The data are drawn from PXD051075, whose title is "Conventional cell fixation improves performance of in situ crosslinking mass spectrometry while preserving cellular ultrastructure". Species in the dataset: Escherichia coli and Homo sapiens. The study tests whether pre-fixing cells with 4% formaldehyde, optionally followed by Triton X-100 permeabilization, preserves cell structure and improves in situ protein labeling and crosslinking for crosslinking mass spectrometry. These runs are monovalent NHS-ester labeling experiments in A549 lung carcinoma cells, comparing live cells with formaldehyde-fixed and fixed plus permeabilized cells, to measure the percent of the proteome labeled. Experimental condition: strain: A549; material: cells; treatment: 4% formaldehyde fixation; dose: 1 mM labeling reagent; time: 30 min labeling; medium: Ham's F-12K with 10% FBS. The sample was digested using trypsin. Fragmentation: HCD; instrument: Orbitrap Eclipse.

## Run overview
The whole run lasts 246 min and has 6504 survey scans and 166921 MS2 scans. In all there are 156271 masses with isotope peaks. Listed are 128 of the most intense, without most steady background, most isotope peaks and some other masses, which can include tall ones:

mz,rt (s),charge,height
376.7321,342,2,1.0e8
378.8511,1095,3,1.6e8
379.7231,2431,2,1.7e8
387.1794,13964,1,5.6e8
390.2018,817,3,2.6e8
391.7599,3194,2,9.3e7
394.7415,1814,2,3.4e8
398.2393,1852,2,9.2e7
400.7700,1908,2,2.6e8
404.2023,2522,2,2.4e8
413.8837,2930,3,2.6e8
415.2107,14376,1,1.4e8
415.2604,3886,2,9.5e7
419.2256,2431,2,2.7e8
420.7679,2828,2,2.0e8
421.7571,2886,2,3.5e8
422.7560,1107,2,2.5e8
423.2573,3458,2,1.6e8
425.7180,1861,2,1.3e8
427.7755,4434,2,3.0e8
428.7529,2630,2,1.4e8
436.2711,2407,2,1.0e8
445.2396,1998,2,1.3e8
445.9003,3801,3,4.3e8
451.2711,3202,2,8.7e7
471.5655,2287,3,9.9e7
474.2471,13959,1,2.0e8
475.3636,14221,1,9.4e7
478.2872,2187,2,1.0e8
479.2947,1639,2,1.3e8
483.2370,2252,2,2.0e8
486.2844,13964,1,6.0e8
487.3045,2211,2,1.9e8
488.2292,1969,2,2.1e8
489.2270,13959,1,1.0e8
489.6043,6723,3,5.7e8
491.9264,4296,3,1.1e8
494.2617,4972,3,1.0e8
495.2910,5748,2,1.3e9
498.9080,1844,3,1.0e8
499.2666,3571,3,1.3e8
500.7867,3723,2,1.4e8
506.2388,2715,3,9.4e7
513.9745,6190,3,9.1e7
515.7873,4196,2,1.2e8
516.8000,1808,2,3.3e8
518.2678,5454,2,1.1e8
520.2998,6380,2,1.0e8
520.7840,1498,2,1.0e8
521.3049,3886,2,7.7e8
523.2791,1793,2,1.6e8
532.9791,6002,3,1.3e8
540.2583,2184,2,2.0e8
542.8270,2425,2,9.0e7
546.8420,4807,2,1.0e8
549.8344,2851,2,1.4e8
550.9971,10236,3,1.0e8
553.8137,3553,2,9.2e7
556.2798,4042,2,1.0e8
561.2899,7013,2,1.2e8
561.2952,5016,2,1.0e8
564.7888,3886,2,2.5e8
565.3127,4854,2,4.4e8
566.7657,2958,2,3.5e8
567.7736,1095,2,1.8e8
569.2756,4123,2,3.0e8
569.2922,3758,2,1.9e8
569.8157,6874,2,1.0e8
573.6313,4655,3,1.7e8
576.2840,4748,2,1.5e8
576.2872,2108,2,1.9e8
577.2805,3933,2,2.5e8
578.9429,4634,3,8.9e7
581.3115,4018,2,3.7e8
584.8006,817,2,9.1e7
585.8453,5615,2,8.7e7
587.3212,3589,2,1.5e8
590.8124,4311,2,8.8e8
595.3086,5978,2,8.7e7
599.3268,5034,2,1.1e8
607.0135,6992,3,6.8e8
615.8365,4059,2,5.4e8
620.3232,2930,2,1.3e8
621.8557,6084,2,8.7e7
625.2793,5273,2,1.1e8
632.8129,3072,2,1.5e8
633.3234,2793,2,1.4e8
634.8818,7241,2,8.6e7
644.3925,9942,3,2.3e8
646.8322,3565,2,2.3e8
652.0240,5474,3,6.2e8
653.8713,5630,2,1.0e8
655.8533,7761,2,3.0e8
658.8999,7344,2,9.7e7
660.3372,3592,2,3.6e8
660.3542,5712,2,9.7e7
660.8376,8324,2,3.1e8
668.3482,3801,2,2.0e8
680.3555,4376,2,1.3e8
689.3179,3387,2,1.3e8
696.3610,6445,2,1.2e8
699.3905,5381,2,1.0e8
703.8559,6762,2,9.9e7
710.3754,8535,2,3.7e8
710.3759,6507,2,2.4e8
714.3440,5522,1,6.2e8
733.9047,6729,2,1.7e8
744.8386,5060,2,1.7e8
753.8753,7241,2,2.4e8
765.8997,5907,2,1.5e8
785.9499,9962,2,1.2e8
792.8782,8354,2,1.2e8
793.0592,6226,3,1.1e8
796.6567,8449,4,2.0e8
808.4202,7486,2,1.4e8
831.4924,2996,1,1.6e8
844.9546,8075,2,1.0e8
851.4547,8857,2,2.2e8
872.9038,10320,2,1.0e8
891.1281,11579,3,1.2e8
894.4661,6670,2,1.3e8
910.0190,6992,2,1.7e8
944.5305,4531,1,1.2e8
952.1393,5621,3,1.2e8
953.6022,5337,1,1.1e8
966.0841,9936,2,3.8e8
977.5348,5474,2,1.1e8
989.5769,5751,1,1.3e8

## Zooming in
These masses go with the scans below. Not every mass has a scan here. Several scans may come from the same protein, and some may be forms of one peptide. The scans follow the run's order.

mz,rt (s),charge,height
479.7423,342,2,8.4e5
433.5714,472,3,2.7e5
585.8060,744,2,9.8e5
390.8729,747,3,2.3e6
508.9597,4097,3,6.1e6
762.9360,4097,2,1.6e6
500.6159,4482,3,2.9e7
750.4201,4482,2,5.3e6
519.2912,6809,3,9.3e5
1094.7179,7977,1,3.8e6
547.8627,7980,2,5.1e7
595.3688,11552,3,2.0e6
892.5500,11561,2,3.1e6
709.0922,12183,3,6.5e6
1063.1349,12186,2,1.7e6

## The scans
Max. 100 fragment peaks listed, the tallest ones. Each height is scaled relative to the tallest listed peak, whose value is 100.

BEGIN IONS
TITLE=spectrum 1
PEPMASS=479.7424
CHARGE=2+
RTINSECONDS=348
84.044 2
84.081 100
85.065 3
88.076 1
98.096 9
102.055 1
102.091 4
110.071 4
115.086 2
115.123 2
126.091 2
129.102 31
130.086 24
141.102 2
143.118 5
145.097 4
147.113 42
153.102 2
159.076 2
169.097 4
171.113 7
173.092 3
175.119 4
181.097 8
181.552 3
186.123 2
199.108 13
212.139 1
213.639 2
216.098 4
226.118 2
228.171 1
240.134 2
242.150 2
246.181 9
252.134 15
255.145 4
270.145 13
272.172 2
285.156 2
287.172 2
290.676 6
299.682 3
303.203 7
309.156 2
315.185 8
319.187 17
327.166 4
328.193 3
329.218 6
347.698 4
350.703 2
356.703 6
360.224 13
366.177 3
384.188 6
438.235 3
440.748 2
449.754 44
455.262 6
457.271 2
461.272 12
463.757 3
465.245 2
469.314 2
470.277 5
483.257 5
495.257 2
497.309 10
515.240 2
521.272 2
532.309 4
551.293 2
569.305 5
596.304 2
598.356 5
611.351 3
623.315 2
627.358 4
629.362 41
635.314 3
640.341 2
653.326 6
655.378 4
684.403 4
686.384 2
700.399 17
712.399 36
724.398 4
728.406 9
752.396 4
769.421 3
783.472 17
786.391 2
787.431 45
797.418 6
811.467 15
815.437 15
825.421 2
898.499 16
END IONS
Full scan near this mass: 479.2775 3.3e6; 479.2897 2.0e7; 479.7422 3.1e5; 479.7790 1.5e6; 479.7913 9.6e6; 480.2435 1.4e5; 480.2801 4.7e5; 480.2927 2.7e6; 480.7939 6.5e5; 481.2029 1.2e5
Peak labels:
| m/z | ion |
|---|---|
| 84.081 | immonium K-NH3 |
| 147.113 | y1 |
| 129.102 | y1-H2O |
| 130.086 | y1-NH3 |
| 145.097 | a2 |
| 327.166 | b4-H2O |
| 110.071 | immonium H |
| 173.092 | b2 |
| 786.391 | y7 |
| 515.240 | y4 |
Candidates, best first:
- TATAVAHC[Carbamidomethyl]K | 90%
From: Small ribosomal subunit protein uS9 (RPS16, P62249)

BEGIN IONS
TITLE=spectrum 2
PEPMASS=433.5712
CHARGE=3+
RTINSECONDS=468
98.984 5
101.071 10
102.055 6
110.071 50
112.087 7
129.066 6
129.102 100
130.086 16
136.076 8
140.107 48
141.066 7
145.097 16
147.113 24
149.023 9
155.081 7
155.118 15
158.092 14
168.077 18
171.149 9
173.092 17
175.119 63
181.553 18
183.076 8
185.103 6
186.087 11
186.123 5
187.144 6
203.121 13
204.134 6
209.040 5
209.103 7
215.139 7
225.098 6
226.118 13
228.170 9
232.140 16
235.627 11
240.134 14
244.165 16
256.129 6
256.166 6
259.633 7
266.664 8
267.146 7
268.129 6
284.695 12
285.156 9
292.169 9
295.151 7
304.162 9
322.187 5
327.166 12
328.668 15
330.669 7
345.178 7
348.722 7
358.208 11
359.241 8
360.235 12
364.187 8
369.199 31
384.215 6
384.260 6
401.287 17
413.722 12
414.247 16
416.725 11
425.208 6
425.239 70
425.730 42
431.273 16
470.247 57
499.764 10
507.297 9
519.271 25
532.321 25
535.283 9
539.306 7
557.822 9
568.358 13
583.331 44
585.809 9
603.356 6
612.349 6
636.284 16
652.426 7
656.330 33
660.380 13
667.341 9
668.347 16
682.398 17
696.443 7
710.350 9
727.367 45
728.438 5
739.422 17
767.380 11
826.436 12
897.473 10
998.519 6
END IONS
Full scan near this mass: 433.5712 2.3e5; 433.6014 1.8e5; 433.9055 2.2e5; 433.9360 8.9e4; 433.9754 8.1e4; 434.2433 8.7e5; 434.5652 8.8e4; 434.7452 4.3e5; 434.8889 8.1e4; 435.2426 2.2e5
Peak labels:
| m/z | ion |
|---|---|
| 175.119 | y1 |
| 110.071 | immonium H |
| 727.367 | y5 |
| 656.330 | y4 |
| 519.271 | y3 |
| 328.668 | y4^2 |
| 158.092 | y1-NH3 |
| 826.436 | y6 |
| 413.722 | y6^2 |
| 897.473 | y7 |
| 499.764 | y8^2 |
| 535.283 | y9^2 |
| 585.809 | y10^2 |
| 359.241 | y2 |
| 364.187 | y5^2 |
| 112.087 | immonium R-NH3 |
| 345.178 | TATA internal |
| 998.519 | y8 |
Candidates, best first:
- KTATAVAHC[Carbamidomethyl]K[Propionyl]R | 90%
From: Small ribosomal subunit protein uS9 (RPS16, P62249)

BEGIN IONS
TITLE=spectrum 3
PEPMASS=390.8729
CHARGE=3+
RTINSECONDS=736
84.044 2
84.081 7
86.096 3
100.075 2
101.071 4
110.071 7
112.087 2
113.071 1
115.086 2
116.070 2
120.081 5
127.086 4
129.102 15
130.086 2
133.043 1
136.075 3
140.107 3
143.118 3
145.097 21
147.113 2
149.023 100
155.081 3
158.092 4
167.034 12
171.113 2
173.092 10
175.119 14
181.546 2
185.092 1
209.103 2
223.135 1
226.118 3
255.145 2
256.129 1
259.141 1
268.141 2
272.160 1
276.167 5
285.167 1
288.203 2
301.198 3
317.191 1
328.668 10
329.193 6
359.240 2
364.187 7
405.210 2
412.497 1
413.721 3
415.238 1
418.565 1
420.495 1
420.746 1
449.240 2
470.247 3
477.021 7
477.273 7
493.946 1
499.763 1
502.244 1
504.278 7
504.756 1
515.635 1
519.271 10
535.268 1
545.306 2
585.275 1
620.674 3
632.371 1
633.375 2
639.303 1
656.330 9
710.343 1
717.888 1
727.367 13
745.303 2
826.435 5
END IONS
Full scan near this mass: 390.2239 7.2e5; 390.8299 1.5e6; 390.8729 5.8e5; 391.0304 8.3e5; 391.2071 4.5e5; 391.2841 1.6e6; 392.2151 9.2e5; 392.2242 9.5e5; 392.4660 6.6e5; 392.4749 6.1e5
Against scan 2, this peptide measures about 128.09 Da lighter. The peaks in common include scan 2's y3, y4, y4^2, y5, y5^2, y6, y6^2 and y8^2.
Peak labels:
| m/z | ion |
|---|---|
| 145.097 | a2 |
| 175.119 | y1 |
| 727.367 | y5 |
| 173.092 | b2 |
| 519.271 | y3 |
| 328.668 | y4^2 |
| 656.330 | y4 |
| 110.071 | immonium H |
| 364.187 | y5^2 |
| 826.435 | y6 |
| 158.092 | y1-NH3 |
| 413.721 | y6^2 |
| 155.081 | b2-H2O |
| 112.087 | immonium R-NH3 |
| 449.240 | y7^2 |
| 359.240 | y2 |
| 405.210 | y6-NH3^2 |
| 502.244 | y3-NH3 |
| 272.160 | TAV internal |
| 639.303 | y4-NH3 |
| 133.043 | immonium C(cam) |
| 499.763 | y8^2 |
| 710.343 | y5-NH3 |
| 256.129 | b3-H2O |
Candidates, best first:
- TATAVAHC[Carbamidomethyl]K[Propionyl]R | 90%
From: Small ribosomal subunit protein uS9 (RPS16, P62249)

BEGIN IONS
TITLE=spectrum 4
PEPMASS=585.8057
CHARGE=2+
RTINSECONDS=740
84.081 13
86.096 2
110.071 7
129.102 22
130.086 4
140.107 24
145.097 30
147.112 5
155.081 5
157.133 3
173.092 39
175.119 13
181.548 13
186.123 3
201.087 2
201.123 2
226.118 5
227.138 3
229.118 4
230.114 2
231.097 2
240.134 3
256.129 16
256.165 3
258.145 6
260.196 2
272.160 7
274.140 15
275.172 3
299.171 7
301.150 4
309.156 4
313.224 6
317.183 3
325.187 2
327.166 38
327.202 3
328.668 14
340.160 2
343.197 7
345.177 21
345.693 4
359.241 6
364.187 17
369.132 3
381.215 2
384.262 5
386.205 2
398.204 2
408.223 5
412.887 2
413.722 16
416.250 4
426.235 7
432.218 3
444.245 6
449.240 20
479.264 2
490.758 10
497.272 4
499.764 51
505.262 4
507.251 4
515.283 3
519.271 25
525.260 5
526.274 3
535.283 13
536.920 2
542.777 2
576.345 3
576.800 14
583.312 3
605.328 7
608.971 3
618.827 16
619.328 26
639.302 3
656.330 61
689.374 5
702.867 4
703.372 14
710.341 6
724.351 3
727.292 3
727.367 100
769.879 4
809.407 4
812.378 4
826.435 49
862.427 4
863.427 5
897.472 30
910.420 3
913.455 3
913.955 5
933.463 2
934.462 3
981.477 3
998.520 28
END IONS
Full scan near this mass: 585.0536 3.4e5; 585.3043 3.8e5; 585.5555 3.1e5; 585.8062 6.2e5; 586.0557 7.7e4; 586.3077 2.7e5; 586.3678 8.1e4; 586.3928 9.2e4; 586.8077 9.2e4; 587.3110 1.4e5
Same neutral mass as scan 3, in a different charge state and at about the same time. Shared peaks include scan 3's y3, y4, y5, y5^2, y6, y6^2, y7^2 and y8^2.
Peak labels:
| m/z | ion |
|---|---|
| 727.367 | y5 |
| 656.330 | y4 |
| 499.764 | y8^2 |
| 826.435 | y6 |
| 173.092 | b2 |
| 327.166 | b4-H2O |
| 897.472 | y7 |
| 145.097 | a2 |
| 998.520 | y8 |
| 519.271 | y3 |
| 345.177 | b4 |
| 449.240 | y7^2 |
| 364.187 | y5^2 |
| 413.722 | y6^2 |
| 256.129 | b3-H2O |
| 274.140 | b3 |
| 576.800 | precursor-H2O^2 |
| 175.119 | y1 |
| 535.283 | y9^2 |
| 490.758 | y8-H2O^2 |
| 110.071 | immonium H |
| 426.235 | b5-H2O |
| 272.160 | TAV internal |
| 343.197 | ATAV internal |
| 359.241 | y2 |
| 710.341 | y5-NH3 |
| 444.245 | b5 |
| 155.081 | b2-H2O |
| 809.407 | y6-NH3 |
| 497.272 | b6-H2O |
| 416.250 | a5 |
| 812.378 | b8 |
| 639.302 | y4-NH3 |
| 515.283 | b6 |
| 526.274 | y9-H2O^2 |
| 317.183 | a4 |
| 369.132 | AHC[Carbamidomethyl] internal |
Candidates, best first:
- TATAVAHC[Carbamidomethyl]K[Propionyl]R | 90%
From: Small ribosomal subunit protein uS9 (RPS16, P62249)

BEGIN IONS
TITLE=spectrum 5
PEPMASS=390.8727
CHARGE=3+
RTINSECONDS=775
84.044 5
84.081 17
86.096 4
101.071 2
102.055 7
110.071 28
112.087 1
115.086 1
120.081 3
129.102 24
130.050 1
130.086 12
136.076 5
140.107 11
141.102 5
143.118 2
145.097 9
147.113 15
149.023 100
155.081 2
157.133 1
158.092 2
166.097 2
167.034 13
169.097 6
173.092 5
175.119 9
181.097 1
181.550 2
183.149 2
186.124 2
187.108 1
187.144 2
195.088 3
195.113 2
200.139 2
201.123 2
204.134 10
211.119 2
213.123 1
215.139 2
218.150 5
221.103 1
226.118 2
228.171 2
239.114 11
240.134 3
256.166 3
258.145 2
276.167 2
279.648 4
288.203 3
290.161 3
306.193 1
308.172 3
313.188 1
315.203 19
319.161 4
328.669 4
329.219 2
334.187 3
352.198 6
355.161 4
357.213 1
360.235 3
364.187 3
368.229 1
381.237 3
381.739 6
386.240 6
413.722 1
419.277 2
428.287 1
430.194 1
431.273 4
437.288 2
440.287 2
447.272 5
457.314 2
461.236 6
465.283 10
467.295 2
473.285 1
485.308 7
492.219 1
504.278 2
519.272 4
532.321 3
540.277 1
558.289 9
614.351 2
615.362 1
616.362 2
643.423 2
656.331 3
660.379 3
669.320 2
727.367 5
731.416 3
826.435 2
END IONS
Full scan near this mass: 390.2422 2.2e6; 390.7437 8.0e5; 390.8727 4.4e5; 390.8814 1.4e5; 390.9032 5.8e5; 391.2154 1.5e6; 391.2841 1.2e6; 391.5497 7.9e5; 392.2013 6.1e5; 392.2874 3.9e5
Peak labels:
| m/z | ion |
|---|---|
| 110.071 | immonium H |
| 175.119 | y1 |
| 145.097 | a2 |
| 727.367 | y5 |
| 173.092 | b2 |
| 328.669 | y4^2 |
| 519.272 | y3 |
| 656.331 | y4 |
| 364.187 | y5^2 |
| 155.081 | b2-H2O |
| 826.435 | y6 |
| 158.092 | y1-NH3 |
| 413.722 | y6^2 |
| 112.087 | immonium R-NH3 |
Candidates, best first:
- TATAVAHC[Carbamidomethyl]K[Propionyl]R | 40%
- another sequence or form | 60%
From: Small ribosomal subunit protein uS9 (RPS16, P62249), if the peptide is right

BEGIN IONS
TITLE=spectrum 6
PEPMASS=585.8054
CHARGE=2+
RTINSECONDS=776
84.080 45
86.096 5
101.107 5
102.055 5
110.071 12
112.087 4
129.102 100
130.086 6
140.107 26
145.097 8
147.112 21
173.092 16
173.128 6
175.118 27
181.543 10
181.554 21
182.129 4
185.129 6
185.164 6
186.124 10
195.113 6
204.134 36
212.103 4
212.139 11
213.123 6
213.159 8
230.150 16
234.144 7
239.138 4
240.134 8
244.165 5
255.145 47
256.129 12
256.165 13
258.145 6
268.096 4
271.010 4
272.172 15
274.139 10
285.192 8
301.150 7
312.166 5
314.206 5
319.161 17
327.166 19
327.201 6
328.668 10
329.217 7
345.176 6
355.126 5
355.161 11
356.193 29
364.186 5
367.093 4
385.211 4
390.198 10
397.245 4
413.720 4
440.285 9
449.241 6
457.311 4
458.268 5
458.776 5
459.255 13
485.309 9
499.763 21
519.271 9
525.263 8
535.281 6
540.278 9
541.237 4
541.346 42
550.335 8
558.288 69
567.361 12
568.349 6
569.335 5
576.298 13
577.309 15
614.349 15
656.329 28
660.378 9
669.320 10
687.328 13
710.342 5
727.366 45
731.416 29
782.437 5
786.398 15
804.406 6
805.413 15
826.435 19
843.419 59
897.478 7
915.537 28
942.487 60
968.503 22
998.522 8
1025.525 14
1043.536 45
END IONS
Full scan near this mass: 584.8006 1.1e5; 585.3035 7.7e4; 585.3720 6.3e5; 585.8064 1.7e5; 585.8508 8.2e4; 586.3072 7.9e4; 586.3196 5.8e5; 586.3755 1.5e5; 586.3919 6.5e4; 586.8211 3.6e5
The same precursor as scan 4. Recurring here: scan 4's y5^2, y6, y6^2, y7, y7^2, y8, y8^2 and y9^2.
Peak labels:
| m/z | ion |
|---|---|
| 727.366 | y5 |
| 656.329 | y4 |
| 175.118 | y1 |
| 499.763 | y8^2 |
| 826.435 | y6 |
| 327.166 | b4-H2O |
| 173.092 | b2 |
| 256.129 | b3-H2O |
| 110.071 | immonium H |
| 274.139 | b3 |
| 519.271 | y3 |
| 145.097 | a2 |
| 998.522 | y8 |
| 897.478 | y7 |
| 449.241 | y7^2 |
| 535.281 | y9^2 |
| 345.176 | b4 |
| 364.186 | y5^2 |
| 710.342 | y5-NH3 |
| 112.087 | immonium R-NH3 |
| 413.720 | y6^2 |
Candidates, best first:
- TATAVAHC[Carbamidomethyl]K[Propionyl]R | 90%
From: Small ribosomal subunit protein uS9 (RPS16, P62249)

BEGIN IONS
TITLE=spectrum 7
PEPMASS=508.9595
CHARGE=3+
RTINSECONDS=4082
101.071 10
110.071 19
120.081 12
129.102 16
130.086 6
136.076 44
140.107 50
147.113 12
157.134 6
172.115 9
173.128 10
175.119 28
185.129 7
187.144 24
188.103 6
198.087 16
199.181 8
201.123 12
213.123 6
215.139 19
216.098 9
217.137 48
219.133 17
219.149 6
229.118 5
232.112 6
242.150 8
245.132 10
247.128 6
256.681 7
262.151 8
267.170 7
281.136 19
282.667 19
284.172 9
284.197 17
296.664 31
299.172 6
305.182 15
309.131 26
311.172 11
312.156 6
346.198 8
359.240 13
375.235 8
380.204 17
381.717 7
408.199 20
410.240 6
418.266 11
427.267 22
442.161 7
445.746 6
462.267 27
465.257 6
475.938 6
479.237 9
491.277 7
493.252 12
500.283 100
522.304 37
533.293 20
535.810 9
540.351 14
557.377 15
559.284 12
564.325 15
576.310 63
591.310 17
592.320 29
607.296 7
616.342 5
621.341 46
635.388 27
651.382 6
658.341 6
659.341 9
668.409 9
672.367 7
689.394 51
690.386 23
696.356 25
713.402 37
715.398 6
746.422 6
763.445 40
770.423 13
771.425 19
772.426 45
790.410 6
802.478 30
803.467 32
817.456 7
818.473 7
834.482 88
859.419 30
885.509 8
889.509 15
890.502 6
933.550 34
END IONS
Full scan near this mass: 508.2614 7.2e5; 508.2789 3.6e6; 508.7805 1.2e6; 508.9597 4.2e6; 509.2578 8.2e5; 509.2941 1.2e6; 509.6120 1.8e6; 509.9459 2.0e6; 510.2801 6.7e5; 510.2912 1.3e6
Peak labels:
| m/z | ion |
|---|---|
| 834.482 | y7 |
| 621.341 | y12^2 |
| 136.076 | immonium Y |
| 763.445 | y6 |
| 522.304 | y4 |
| 713.402 | y13^2 |
| 933.550 | y8 |
| 296.664 | b6^2 |
| 592.320 | b6 |
| 175.119 | y1 |
| 635.388 | y5 |
| 309.131 | GGGH internal |
| 110.071 | immonium H |
| 284.197 | b2 |
| 564.325 | y10^2 |
| 359.240 | y3 |
| 101.071 | immonium Q |
| 535.810 | y9^2 |
| 346.198 | b7^2 |
| 267.170 | b2-NH3 |
| 817.456 | y7-NH3 |
| 381.717 | b8^2 |
| 475.938 | y13^3 |
| 445.746 | b9^2 |
| 746.422 | y6-NH3 |
| 299.172 | K[Propionyl]GG internal |
Candidates, best first:
- VK[Propionyl]GGGHVAQIYAIR | 90%
From: Small ribosomal subunit protein uS9 (RPS16, P62249)

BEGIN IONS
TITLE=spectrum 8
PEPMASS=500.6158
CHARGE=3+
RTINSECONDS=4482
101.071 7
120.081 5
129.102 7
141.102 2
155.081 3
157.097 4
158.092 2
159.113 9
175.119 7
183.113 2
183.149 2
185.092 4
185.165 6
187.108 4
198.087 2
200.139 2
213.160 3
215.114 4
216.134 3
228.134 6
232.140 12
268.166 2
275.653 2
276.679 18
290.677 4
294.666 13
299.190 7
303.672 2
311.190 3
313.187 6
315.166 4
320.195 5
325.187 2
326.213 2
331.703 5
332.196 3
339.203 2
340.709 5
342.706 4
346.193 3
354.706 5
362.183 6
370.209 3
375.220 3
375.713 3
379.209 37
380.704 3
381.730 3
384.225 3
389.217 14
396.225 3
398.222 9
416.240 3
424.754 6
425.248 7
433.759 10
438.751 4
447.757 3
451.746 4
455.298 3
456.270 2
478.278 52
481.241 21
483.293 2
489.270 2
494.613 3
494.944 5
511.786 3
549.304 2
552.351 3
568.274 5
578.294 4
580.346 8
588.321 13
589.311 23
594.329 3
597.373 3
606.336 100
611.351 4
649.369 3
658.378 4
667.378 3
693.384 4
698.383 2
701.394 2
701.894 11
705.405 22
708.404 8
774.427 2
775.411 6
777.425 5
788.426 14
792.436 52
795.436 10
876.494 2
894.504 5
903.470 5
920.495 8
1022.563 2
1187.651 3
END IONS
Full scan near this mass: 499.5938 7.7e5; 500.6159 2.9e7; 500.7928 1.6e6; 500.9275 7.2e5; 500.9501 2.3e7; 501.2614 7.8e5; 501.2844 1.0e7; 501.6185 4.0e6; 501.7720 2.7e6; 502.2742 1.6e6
Peak labels:
| m/z | ion |
|---|---|
| 606.336 | y5 |
| 792.436 | y7 |
| 478.278 | y4 |
| 379.209 | y3 |
| 589.311 | y5-NH3 |
| 705.405 | y6 |
| 389.217 | b8-H2O^2 |
| 232.140 | y2 |
| 701.894 | y13^2 |
| 795.436 | b8 |
| 398.222 | b8^2 |
| 159.113 | SV-CO internal |
| 708.404 | b7 |
| 920.495 | y8 |
| 580.346 | b6 |
| 175.119 | y1 |
| 101.071 | immonium Q |
| 362.183 | y3-NH3 |
| 775.411 | y7-NH3 |
| 313.187 | b3 |
| 228.134 | VQ internal |
| 354.706 | b7^2 |
| 777.425 | b8-H2O |
| 894.504 | b9 |
| 494.944 | precursor-NH3^3 |
| 120.081 | immonium F |
| 903.470 | y8-NH3 |
| 290.677 | b6^2 |
| 438.751 | b9-H2O^2 |
| 451.746 | y8-H2O^2 |
| 215.114 | y2-NH3 |
| 315.166 | QSV internal |
| 693.384 | y13-NH3^2 |
| 187.108 | SV internal |
| 157.097 | b3^2 |
| 185.092 | b2 |
| 658.378 | y12^2 |
| 396.225 | GPLQ internal |
| 1187.651 | y11 |
| 216.134 | SK internal |
| 494.613 | precursor-H2O^3 |
| 552.351 | a6 |
| 447.757 | b9^2 |
| 370.209 | b4 |
| 649.369 | y12-H2O^2 |
| 155.081 | GP internal |
| 346.193 | b7-NH3^2 |
| 511.786 | b10^2 |
| 594.329 | y11^2 |
| 158.092 | y1-NH3 |
| 268.166 | GPL internal |
| 200.139 | VQ-CO internal |
| 774.427 | y7-H2O |
| 303.672 | y5^2 |
| 1022.563 | b10 |
| 339.203 | PLQ internal |
| 876.494 | b9-H2O |
Candidates, best first:
- PSKGPLQSVQVFGR | 99%
From: Small ribosomal subunit protein uS9 (RPS16, P62249)

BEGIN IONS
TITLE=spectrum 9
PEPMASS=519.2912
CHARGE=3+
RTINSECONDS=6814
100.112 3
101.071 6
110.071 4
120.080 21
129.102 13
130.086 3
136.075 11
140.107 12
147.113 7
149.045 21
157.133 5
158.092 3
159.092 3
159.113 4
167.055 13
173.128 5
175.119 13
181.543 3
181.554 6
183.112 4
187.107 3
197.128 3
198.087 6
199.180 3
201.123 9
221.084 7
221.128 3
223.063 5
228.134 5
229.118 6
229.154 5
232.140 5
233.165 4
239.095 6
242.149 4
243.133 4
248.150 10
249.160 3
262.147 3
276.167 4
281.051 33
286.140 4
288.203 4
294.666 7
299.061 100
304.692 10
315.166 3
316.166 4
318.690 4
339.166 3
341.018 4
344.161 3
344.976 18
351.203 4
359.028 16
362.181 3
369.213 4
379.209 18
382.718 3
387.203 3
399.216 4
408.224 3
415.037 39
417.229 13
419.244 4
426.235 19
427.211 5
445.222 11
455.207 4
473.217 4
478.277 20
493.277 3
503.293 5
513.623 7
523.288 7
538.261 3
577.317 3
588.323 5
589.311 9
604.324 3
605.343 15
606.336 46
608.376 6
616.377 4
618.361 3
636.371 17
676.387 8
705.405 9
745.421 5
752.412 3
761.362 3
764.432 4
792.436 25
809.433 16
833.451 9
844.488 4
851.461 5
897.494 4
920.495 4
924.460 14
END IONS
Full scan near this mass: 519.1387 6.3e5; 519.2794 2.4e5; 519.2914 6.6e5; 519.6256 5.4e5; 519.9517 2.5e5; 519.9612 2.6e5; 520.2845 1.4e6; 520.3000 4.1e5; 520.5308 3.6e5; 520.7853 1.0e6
Against scan 8, the neutral mass is about 56.03 Da heavier. Recurring here: that scan's y1, y2, y3, y4, y5, y6, y7 and y8. Shifted by that mass, divided by the ion's charge: that scan's b3 to 369.213, b4 to 426.235, b6 to 636.371, b6^2 to 318.690, b7 to 764.432.
Peak labels:
| m/z | ion |
|---|---|
| 606.336 | y5 |
| 792.436 | y7 |
| 120.080 | immonium F |
| 478.277 | y4 |
| 426.235 | b4 |
| 379.209 | y3 |
| 636.371 | b6 |
| 175.119 | y1 |
| 417.229 | b8-H2O^2 |
| 705.405 | y6 |
| 589.311 | y5-NH3 |
| 833.451 | b8-H2O |
| 523.288 | b5 |
| 101.071 | immonium Q |
| 608.376 | a6 |
| 232.140 | y2 |
| 851.461 | b8 |
| 351.203 | b3-H2O |
| 369.213 | b3 |
| 764.432 | b7 |
| 920.495 | y8 |
| 318.690 | b6^2 |
| 382.718 | b7^2 |
| 315.166 | QSV internal |
| 618.361 | b6-H2O |
| 408.224 | b4-H2O |
| 158.092 | y1-NH3 |
| 262.147 | b5^2 |
| 362.181 | y3-NH3 |
Candidates, best first:
- PSK[Propionyl]GPLQSVQVFGR | 90%
From: Small ribosomal subunit protein uS9 (RPS16, P62249)

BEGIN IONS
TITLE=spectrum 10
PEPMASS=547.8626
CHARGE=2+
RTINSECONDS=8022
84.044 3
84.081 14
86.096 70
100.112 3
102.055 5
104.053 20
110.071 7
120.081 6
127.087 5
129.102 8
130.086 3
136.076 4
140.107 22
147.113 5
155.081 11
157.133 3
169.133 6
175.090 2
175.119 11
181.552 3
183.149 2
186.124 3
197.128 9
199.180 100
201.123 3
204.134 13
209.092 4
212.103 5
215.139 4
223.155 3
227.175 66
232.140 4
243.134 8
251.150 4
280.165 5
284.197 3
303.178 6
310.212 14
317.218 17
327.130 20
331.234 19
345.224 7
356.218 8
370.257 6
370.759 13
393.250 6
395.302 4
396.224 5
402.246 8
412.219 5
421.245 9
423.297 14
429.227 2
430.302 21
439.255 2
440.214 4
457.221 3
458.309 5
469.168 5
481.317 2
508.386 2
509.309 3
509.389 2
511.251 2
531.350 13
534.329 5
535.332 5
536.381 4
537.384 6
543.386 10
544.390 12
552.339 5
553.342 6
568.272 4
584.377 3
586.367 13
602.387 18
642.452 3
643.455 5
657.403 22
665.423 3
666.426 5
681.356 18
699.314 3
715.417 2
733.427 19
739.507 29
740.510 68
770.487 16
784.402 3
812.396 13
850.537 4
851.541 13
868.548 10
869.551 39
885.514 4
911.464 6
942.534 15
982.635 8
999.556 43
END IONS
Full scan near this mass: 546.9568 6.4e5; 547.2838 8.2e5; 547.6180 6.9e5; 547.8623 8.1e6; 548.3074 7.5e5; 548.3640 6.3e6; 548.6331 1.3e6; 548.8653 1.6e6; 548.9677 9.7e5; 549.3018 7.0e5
Peak labels:
| m/z | ion |
|---|---|
| 199.180 | a2 |
| 86.096 | immonium L/I |
| 227.175 | b2 |
| 739.507 | y7 |
| 430.302 | y4 |
| 317.218 | y3 |
| 310.212 | PVL internal |
| 84.081 | immonium K-NH3 |
| 423.297 | PVLL internal |
| 204.134 | y2 |
| 543.386 | y5 |
| 868.548 | y8 |
| 129.102 | y1-H2O |
| 356.218 | b3 |
| 370.257 | y7^2 |
| 147.113 | y1 |
| 102.055 | immonium E |
| 534.329 | b5-H2O |
| 552.339 | b5 |
| 536.381 | PVLLL internal |
| 850.537 | y8-H2O |
| 665.423 | b6 |
| 84.044 | immonium E-H2O |
| 284.197 | LLG internal |
| 642.452 | y6 |
| 186.124 | y2-H2O |
| 130.086 | y1-NH3 |
| 439.255 | LEPV internal |
Candidates, best first:
- LLEPVLLLGK | 99%
From: Small ribosomal subunit protein uS9 (RPS16, P62249)

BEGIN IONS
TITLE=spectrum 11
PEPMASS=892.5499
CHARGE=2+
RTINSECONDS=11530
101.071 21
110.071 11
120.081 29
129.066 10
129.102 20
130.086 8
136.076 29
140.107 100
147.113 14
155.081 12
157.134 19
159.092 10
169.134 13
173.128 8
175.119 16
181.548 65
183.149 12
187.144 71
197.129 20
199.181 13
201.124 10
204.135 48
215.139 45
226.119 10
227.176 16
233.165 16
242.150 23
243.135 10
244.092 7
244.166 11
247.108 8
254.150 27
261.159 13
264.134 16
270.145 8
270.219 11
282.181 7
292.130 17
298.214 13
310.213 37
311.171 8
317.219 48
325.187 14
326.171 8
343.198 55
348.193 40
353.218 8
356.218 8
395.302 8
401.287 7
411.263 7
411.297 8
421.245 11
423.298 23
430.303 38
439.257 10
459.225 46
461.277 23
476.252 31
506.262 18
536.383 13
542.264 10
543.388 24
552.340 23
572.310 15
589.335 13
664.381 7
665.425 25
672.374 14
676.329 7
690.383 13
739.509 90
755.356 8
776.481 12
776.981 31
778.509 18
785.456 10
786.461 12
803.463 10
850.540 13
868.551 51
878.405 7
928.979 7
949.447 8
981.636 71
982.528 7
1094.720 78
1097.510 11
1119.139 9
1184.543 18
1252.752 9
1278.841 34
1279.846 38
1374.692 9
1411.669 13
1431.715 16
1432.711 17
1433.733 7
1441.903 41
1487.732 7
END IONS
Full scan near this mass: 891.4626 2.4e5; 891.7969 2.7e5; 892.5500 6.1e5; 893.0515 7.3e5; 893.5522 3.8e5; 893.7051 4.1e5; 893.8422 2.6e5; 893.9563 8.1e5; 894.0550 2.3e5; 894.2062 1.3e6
Relative to scan 10, this peptide measures about 689.37 Da heavier. Recurring here: scan 10's y1, y2, y3, y4, y5, y7 and y8.
Peak labels:
| m/z | ion |
|---|---|
| 739.509 | y7 |
| 1094.720 | y10 |
| 981.636 | y9 |
| 187.144 | a2 |
| 343.198 | b3 |
| 868.551 | y8 |
| 204.135 | y2 |
| 317.219 | y3 |
| 215.139 | b2 |
| 1441.903 | y12 |
| 348.193 | YK[Propionyl] internal |
| 1279.846 | y11+i |
| 430.303 | y4 |
| 310.213 | PVL internal |
| 1278.841 | y11 |
| 476.252 | QYK[Propionyl] internal |
| 136.076 | immonium Y |
| 543.388 | y5 |
| 461.277 | YK[Propionyl]L internal |
| 423.298 | PVLL internal |
| 242.150 | LQ internal |
| 101.071 | immonium Q |
| 129.102 | y1-H2O |
| 197.129 | b2-H2O |
| 506.262 | b4 |
| 292.130 | QY internal |
| 227.176 | LL internal |
| 264.134 | QY-CO internal |
| 147.113 | y1 |
| 325.187 | b3-H2O |
| 672.374 | b5-H2O |
| 536.383 | PVLLL internal |
| 690.383 | b5 |
| 199.181 | LL-CO internal |
| 850.540 | y8-H2O |
| 589.335 | LQYK[Propionyl] internal |
| 298.214 | K[Propionyl]L internal |
| 776.481 | y13-H2O^2 |
| 270.219 | K[Propionyl]L-CO internal |
| 803.463 | b6 |
| 243.135 | LE internal |
| 439.257 | LEPV internal |
| 785.456 | b6-H2O |
| 356.218 | LLE internal |
| 130.086 | y1-NH3 |
| 411.297 | K[Propionyl]LL internal |
| 326.171 | b3-NH3 |
Candidates, best first:
- TLQYK[Propionyl]LLEPVLLLGK | 90%
From: Small ribosomal subunit protein uS9 (RPS16, P62249)

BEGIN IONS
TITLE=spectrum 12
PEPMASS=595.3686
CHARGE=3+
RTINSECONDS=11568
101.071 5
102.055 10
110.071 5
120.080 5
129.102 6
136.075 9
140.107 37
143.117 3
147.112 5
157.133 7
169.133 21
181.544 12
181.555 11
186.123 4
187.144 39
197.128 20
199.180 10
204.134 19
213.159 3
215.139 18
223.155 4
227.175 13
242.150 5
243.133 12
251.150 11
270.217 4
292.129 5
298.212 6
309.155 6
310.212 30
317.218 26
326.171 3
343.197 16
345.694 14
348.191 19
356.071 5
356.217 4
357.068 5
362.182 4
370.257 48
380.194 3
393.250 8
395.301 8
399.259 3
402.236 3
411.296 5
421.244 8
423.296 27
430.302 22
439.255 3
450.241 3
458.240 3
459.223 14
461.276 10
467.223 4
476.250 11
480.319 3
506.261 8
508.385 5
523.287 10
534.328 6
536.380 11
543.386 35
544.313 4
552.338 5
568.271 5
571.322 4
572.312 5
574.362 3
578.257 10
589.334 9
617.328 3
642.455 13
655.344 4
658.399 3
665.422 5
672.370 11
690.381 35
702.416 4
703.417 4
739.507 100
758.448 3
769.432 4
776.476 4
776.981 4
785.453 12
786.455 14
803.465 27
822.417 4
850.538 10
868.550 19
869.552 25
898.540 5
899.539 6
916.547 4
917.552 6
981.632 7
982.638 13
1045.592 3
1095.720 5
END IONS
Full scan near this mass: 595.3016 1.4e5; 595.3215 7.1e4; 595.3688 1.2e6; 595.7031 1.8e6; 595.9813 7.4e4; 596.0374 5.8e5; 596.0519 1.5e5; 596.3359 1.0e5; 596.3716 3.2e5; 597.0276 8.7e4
Same neutral mass as scan 11, in a different charge state. The peaks in common include that scan's y1, y2, y3, y4, y5, y7, y8 and y9.
Peak labels:
| m/z | ion |
|---|---|
| 739.507 | y7 |
| 370.257 | y7^2 |
| 187.144 | a2 |
| 690.381 | b5 |
| 543.386 | y5 |
| 310.212 | PVL internal |
| 803.465 | b6 |
| 423.296 | PVLL internal |
| 317.218 | y3 |
| 430.302 | y4 |
| 197.128 | b2-H2O |
| 204.134 | y2 |
| 348.191 | YK[Propionyl] internal |
| 868.550 | y8 |
| 215.139 | b2 |
| 343.197 | b3 |
| 345.694 | b5^2 |
| 227.175 | LL internal |
| 642.455 | y6 |
| 243.133 | LE internal |
| 785.453 | b6-H2O |
| 672.370 | b5-H2O |
| 536.380 | PVLLL internal |
| 476.250 | QYK[Propionyl] internal |
| 461.276 | YK[Propionyl]L internal |
| 199.180 | LL-CO internal |
| 102.055 | immonium E |
| 850.538 | y8-H2O |
| 136.075 | immonium Y |
| 589.334 | LQYK[Propionyl] internal |
| 506.261 | b4 |
| 981.632 | y9 |
| 129.102 | y1-H2O |
| 298.212 | K[Propionyl]L internal |
| 899.539 | b7-H2O+i |
| 898.540 | b7-H2O |
| 411.296 | K[Propionyl]LL internal |
| 242.150 | LQ internal |
| 147.112 | y1 |
| 101.071 | immonium Q |
| 292.129 | QY internal |
| 776.981 | y13-H2O^2+i |
| 356.217 | LLE internal |
| 186.123 | y2-H2O |
| 776.476 | y13-H2O^2 |
| 270.217 | K[Propionyl]L-CO internal |
| 916.547 | b7 |
| 439.255 | LEPV internal |
| 574.362 | YK[Propionyl]LL internal |
| 213.159 | VL internal |
| 326.171 | b3-NH3 |
| 1045.592 | b8 |
| 402.236 | b6^2 |
Candidates, best first:
- TLQYK[Propionyl]LLEPVLLLGK | 90%
From: Small ribosomal subunit protein uS9 (RPS16, P62249)

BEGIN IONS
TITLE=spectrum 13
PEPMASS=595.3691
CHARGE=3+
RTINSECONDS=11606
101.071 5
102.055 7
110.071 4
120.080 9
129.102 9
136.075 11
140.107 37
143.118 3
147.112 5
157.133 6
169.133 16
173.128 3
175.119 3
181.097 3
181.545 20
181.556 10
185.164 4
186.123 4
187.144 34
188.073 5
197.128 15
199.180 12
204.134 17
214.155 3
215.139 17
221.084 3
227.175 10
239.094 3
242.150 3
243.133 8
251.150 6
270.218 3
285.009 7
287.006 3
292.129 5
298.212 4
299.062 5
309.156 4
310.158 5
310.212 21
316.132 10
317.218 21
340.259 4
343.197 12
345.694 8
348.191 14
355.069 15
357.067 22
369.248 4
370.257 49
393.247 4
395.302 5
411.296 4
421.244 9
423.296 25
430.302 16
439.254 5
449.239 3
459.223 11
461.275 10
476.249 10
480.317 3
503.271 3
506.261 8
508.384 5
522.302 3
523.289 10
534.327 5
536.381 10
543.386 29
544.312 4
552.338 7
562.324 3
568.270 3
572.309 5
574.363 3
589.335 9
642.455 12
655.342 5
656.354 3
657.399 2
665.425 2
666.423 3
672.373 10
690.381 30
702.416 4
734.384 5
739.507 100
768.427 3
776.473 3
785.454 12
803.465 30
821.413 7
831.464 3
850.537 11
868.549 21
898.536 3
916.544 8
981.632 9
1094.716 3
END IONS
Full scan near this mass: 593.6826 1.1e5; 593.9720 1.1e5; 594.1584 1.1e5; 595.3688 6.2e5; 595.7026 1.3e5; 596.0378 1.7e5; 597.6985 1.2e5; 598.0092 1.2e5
The same neutral mass as scan 11, in a different charge state. Recurring here: that scan's y2, y3, y4, y5, y7, y8, y9 and y10.
Peak labels:
| m/z | ion |
|---|---|
| 739.507 | y7 |
| 370.257 | y7^2 |
| 187.144 | a2 |
| 803.465 | b6 |
| 690.381 | b5 |
| 543.386 | y5 |
| 423.296 | PVLL internal |
| 868.549 | y8 |
| 310.212 | PVL internal |
| 317.218 | y3 |
| 204.134 | y2 |
| 215.139 | b2 |
| 430.302 | y4 |
| 197.128 | b2-H2O |
| 348.191 | YK[Propionyl] internal |
| 785.454 | b6-H2O |
| 199.180 | LL-CO internal |
| 642.455 | y6 |
| 343.197 | b3 |
| 136.075 | immonium Y |
| 850.537 | y8-H2O |
| 227.175 | LL internal |
| 672.373 | b5-H2O |
| 536.381 | PVLLL internal |
| 461.275 | YK[Propionyl]L internal |
| 476.249 | QYK[Propionyl] internal |
| 981.632 | y9 |
| 589.335 | LQYK[Propionyl] internal |
| 129.102 | y1-H2O |
| 243.133 | LE internal |
| 916.544 | b7 |
| 506.261 | b4 |
| 345.694 | b5^2 |
| 102.055 | immonium E |
| 292.129 | QY internal |
| 147.112 | y1 |
| 101.071 | immonium Q |
| 439.254 | LEPV internal |
| 298.212 | K[Propionyl]L internal |
| 411.296 | K[Propionyl]LL internal |
| 186.123 | y2-H2O |
| 340.259 | LLL internal |
| 1094.716 | y10 |
| 776.473 | y13-H2O^2 |
| 270.218 | K[Propionyl]L-CO internal |
| 242.150 | LQ internal |
| 898.536 | b7-H2O |
| 214.155 | LQ-CO internal |
Candidates, best first:
- TLQYK[Propionyl]LLEPVLLLGK | 90%
From: Small ribosomal subunit protein uS9 (RPS16, P62249)

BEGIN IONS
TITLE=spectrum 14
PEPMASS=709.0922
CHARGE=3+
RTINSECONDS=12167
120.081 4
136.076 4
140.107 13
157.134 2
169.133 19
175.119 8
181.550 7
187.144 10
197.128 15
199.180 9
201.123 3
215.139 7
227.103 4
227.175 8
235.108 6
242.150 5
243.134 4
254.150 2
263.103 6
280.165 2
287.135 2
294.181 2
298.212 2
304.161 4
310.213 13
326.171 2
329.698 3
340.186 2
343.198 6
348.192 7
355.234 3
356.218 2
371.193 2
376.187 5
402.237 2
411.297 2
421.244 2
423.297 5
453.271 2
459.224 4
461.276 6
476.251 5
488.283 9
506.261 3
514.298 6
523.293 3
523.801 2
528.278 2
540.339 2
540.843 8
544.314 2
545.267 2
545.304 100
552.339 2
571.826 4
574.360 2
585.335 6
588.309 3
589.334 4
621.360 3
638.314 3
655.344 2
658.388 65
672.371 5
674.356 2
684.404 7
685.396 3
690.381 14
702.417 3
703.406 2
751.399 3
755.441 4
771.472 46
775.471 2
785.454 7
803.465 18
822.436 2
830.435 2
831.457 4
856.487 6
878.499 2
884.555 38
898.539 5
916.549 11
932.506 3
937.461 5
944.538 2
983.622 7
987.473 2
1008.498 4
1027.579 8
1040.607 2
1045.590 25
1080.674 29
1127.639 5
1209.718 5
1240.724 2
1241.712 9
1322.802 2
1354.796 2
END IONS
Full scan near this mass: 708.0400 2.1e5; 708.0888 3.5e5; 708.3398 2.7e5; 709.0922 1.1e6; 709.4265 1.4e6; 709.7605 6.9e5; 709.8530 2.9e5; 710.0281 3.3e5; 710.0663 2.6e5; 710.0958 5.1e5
Compared with scan 13, this peptide measures about 341.17 Da heavier. Shared peaks include that scan's b2, b3, b4, b5, b6 and b7. Shifted by that mass: that scan's y1 to 488.283 (y3 here), y2 to 545.304 (y4 here), y3 to 658.388 (y5 here), y4 to 771.472 (y6 here), y5 to 884.555 (y7 here).
Peak labels:
| m/z | ion |
|---|---|
| 545.304 | y4 |
| 658.388 | y5 |
| 771.472 | y6 |
| 884.555 | y7 |
| 1080.674 | y9 |
| 1045.590 | b8 |
| 803.465 | b6 |
| 197.128 | b2-H2O |
| 690.381 | b5 |
| 310.213 | PVL internal |
| 916.549 | b7 |
| 187.144 | a2 |
| 199.180 | LL-CO internal |
| 1241.712 | b10 |
| 488.283 | y3 |
| 1027.579 | b8-H2O |
| 227.175 | LL internal |
| 540.843 | y9^2 |
| 175.119 | y1 |
| 348.192 | YK[Propionyl] internal |
| 215.139 | b2 |
| 785.454 | b6-H2O |
| 983.622 | y8 |
| 514.298 | b8-H2O^2 |
| 461.276 | YK[Propionyl]L internal |
| 343.198 | b3 |
| 898.539 | b7-H2O |
| 672.371 | b5-H2O |
| 423.297 | PVLL internal |
| 1209.718 | y10 |
| 242.150 | LQ internal |
| 476.251 | QYK[Propionyl] internal |
| 571.826 | b9^2 |
| 304.161 | y2 |
| 589.334 | LQYK[Propionyl] internal |
| 227.103 | EP internal |
| 136.076 | immonium Y |
| 243.134 | LE internal |
| 506.261 | b4 |
| 329.698 | y5^2 |
| 621.360 | b10^2 |
| 355.234 | LGK[Propionyl] internal |
| 528.278 | y4-NH3 |
| 453.271 | LLEP internal |
| 411.297 | K[Propionyl]LL internal |
| 574.360 | YK[Propionyl]LL internal |
| 1354.796 | b11 |
| 1322.802 | y11 |
| 326.171 | b3-NH3 |
| 356.218 | LLE internal |
| 540.339 | K[Propionyl]LLE internal |
| 287.135 | y2-NH3 |
| 340.186 | LEP internal |
| 402.237 | b6^2 |
| 775.471 | a6 |
| 298.212 | K[Propionyl]L internal |
| 371.193 | GK[Propionyl]E internal |
Candidates, best first:
- TLQYK[Propionyl]LLEPVLLLGK[Propionyl]ER | 90%
From: Small ribosomal subunit protein uS9 (RPS16, P62249)

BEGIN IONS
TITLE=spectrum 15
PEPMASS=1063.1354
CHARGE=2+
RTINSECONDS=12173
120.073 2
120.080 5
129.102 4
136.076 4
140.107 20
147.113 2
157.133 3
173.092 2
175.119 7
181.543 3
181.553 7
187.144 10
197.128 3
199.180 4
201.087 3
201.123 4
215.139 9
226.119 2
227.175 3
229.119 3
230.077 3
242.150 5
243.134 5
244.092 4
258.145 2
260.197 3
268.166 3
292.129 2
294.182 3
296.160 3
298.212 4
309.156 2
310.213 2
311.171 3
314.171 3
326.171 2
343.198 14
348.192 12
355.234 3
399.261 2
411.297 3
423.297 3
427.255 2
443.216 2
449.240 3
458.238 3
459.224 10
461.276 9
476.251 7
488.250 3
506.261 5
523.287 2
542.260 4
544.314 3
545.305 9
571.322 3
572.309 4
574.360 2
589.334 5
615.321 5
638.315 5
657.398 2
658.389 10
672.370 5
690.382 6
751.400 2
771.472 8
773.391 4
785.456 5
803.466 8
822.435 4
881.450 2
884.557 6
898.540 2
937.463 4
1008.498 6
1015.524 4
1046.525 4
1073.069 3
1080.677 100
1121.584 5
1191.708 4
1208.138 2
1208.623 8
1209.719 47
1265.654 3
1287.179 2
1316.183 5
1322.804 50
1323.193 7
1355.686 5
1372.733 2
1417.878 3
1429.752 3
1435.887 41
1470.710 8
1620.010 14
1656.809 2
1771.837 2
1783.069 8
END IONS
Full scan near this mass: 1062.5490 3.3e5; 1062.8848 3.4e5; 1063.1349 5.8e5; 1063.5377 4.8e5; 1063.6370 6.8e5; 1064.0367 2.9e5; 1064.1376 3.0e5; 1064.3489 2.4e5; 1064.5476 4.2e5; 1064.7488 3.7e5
Same neutral mass as scan 14, in a different charge state and at about the same time. Shared peaks include that scan's y1, y4, y5, y6, y7, y9, y10 and y11.
Peak labels:
| m/z | ion |
|---|---|
| 1080.677 | y9 |
| 1322.804 | y11 |
| 1209.719 | y10 |
| 1435.887 | y12 |
| 1620.010 | y13 |
| 343.198 | b3 |
| 348.192 | YK[Propionyl] internal |
| 658.389 | y5 |
| 187.144 | a2 |
| 215.139 | b2 |
| 545.305 | y4 |
| 461.276 | YK[Propionyl]L internal |
| 803.466 | b6 |
| 1783.069 | y14 |
| 771.472 | y6 |
| 476.251 | QYK[Propionyl] internal |
| 175.119 | y1 |
| 690.382 | b5 |
| 884.557 | y7 |
| 506.261 | b4 |
| 242.150 | LQ internal |
| 785.456 | b6-H2O |
| 243.134 | LE internal |
| 672.370 | b5-H2O |
| 589.334 | LQYK[Propionyl] internal |
| 1191.708 | y10-H2O |
| 298.212 | K[Propionyl]L internal |
| 199.180 | LL-CO internal |
| 136.076 | immonium Y |
| 355.234 | LGK[Propionyl] internal |
| 197.128 | b2-H2O |
| 227.175 | LL internal |
| 314.171 | K[Propionyl]E internal |
| 423.297 | PVLL internal |
| 296.160 | K[Propionyl]E-H2O internal |
| 1417.878 | y12-H2O |
| 488.250 | b4-H2O |
| 411.297 | K[Propionyl]LL internal |
| 292.129 | QY internal |
| 574.360 | YK[Propionyl]LL internal |
| 310.213 | PVL internal |
| 898.540 | b7-H2O |
| 326.171 | b3-NH3 |
Candidates, best first:
- TLQYK[Propionyl]LLEPVLLLGK[Propionyl]ER | 90%
From: Small ribosomal subunit protein uS9 (RPS16, P62249)

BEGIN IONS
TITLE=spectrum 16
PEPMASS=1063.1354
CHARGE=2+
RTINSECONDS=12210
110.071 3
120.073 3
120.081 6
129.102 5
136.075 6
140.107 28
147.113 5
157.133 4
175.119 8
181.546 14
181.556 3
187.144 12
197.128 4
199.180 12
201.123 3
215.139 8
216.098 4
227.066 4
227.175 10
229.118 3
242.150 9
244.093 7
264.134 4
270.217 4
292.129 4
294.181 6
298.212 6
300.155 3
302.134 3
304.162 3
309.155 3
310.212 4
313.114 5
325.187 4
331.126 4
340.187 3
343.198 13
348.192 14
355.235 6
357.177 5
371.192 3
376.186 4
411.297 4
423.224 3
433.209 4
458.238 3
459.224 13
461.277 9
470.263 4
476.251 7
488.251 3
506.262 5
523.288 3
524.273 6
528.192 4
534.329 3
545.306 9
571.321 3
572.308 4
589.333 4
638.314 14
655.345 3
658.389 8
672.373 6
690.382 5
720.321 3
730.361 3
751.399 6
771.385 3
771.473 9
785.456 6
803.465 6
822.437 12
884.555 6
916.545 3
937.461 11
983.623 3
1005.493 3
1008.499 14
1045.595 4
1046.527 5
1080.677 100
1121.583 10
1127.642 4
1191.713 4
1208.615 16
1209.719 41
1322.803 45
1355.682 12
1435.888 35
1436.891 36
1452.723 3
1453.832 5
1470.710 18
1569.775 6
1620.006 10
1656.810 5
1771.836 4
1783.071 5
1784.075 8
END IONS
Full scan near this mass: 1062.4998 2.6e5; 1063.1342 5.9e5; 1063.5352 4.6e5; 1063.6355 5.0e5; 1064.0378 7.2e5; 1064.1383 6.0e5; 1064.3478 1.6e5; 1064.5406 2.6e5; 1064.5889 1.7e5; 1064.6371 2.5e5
Same precursor as scan 15. Recurring here: that scan's y6, y7, y9, y10, y11, y12, y13 and y14.
Peak labels:
| m/z | ion |
|---|---|
| 1080.677 | y9 |
| 1322.803 | y11 |
| 1209.719 | y10 |
| 1436.891 | y12+i |
| 1435.888 | y12 |
| 348.192 | YK[Propionyl] internal |
| 343.198 | b3 |
| 199.180 | LL-CO internal |
| 187.144 | a2 |
| 1620.006 | y13 |
| 227.175 | LL internal |
| 461.277 | YK[Propionyl]L internal |
| 771.473 | y6 |
| 545.306 | y4 |
| 242.150 | LQ internal |
| 215.139 | b2 |
| 1784.075 | y14+i |
| 175.119 | y1 |
| 658.389 | y5 |
| 476.251 | QYK[Propionyl] internal |
| 355.235 | LGK[Propionyl] internal |
| 672.373 | b5-H2O |
| 136.075 | immonium Y |
| 884.555 | y7 |
| 803.465 | b6 |
| 298.212 | K[Propionyl]L internal |
| 785.456 | b6-H2O |
| 1783.071 | y14 |
| 690.382 | b5 |
| 506.262 | b4 |
| 411.297 | K[Propionyl]LL internal |
| 197.128 | b2-H2O |
| 589.333 | LQYK[Propionyl] internal |
| 264.134 | QY-CO internal |
| 292.129 | QY internal |
| 325.187 | b3-H2O |
| 270.217 | K[Propionyl]L-CO internal |
| 1191.713 | y10-H2O |
| 310.212 | PVL internal |
| 1045.595 | b8 |
| 916.545 | b7 |
| 488.251 | b4-H2O |
| 304.162 | y2 |
| 983.623 | y8 |
| 340.187 | LEP internal |
| 371.192 | GK[Propionyl]E internal |
Candidates, best first:
- TLQYK[Propionyl]LLEPVLLLGK[Propionyl]ER | 90%
From: Small ribosomal subunit protein uS9 (RPS16, P62249)

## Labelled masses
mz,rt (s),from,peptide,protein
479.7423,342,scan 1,TATAVAHC[Carbamidomethyl]K,RPS16
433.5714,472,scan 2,KTATAVAHC[Carbamidomethyl]K[Propionyl]R,RPS16
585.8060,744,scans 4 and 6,TATAVAHC[Carbamidomethyl]K[Propionyl]R,RPS16
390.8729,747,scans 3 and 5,TATAVAHC[Carbamidomethyl]K[Propionyl]R,RPS16
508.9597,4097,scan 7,VK[Propionyl]GGGHVAQIYAIR,RPS16
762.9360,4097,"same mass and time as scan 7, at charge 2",VK[Propionyl]GGGHVAQIYAIR,RPS16
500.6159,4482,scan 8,PSKGPLQSVQVFGR,RPS16
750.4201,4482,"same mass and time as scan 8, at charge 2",PSKGPLQSVQVFGR,RPS16
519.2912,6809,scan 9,PSK[Propionyl]GPLQSVQVFGR,RPS16
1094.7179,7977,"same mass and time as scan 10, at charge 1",LLEPVLLLGK,RPS16
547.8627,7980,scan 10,LLEPVLLLGK,RPS16
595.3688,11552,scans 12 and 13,TLQYK[Propionyl]LLEPVLLLGK,RPS16
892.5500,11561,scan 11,TLQYK[Propionyl]LLEPVLLLGK,RPS16
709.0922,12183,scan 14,TLQYK[Propionyl]LLEPVLLLGK[Propionyl]ER,RPS16
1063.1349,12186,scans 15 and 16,TLQYK[Propionyl]LLEPVLLLGK[Propionyl]ER,RPS16

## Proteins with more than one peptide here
- Scans 1, 2, 3, 4, 6, 7, 8, 9, 10, 11, 12, 13, 14, 15 and 16: 8 peptides of Small ribosomal subunit protein uS9 (RPS16, P62249). These scans cover residues 2-15, 17-27, 46-62 and 72-85 of its 146 residues. Scan 5 may belong here too.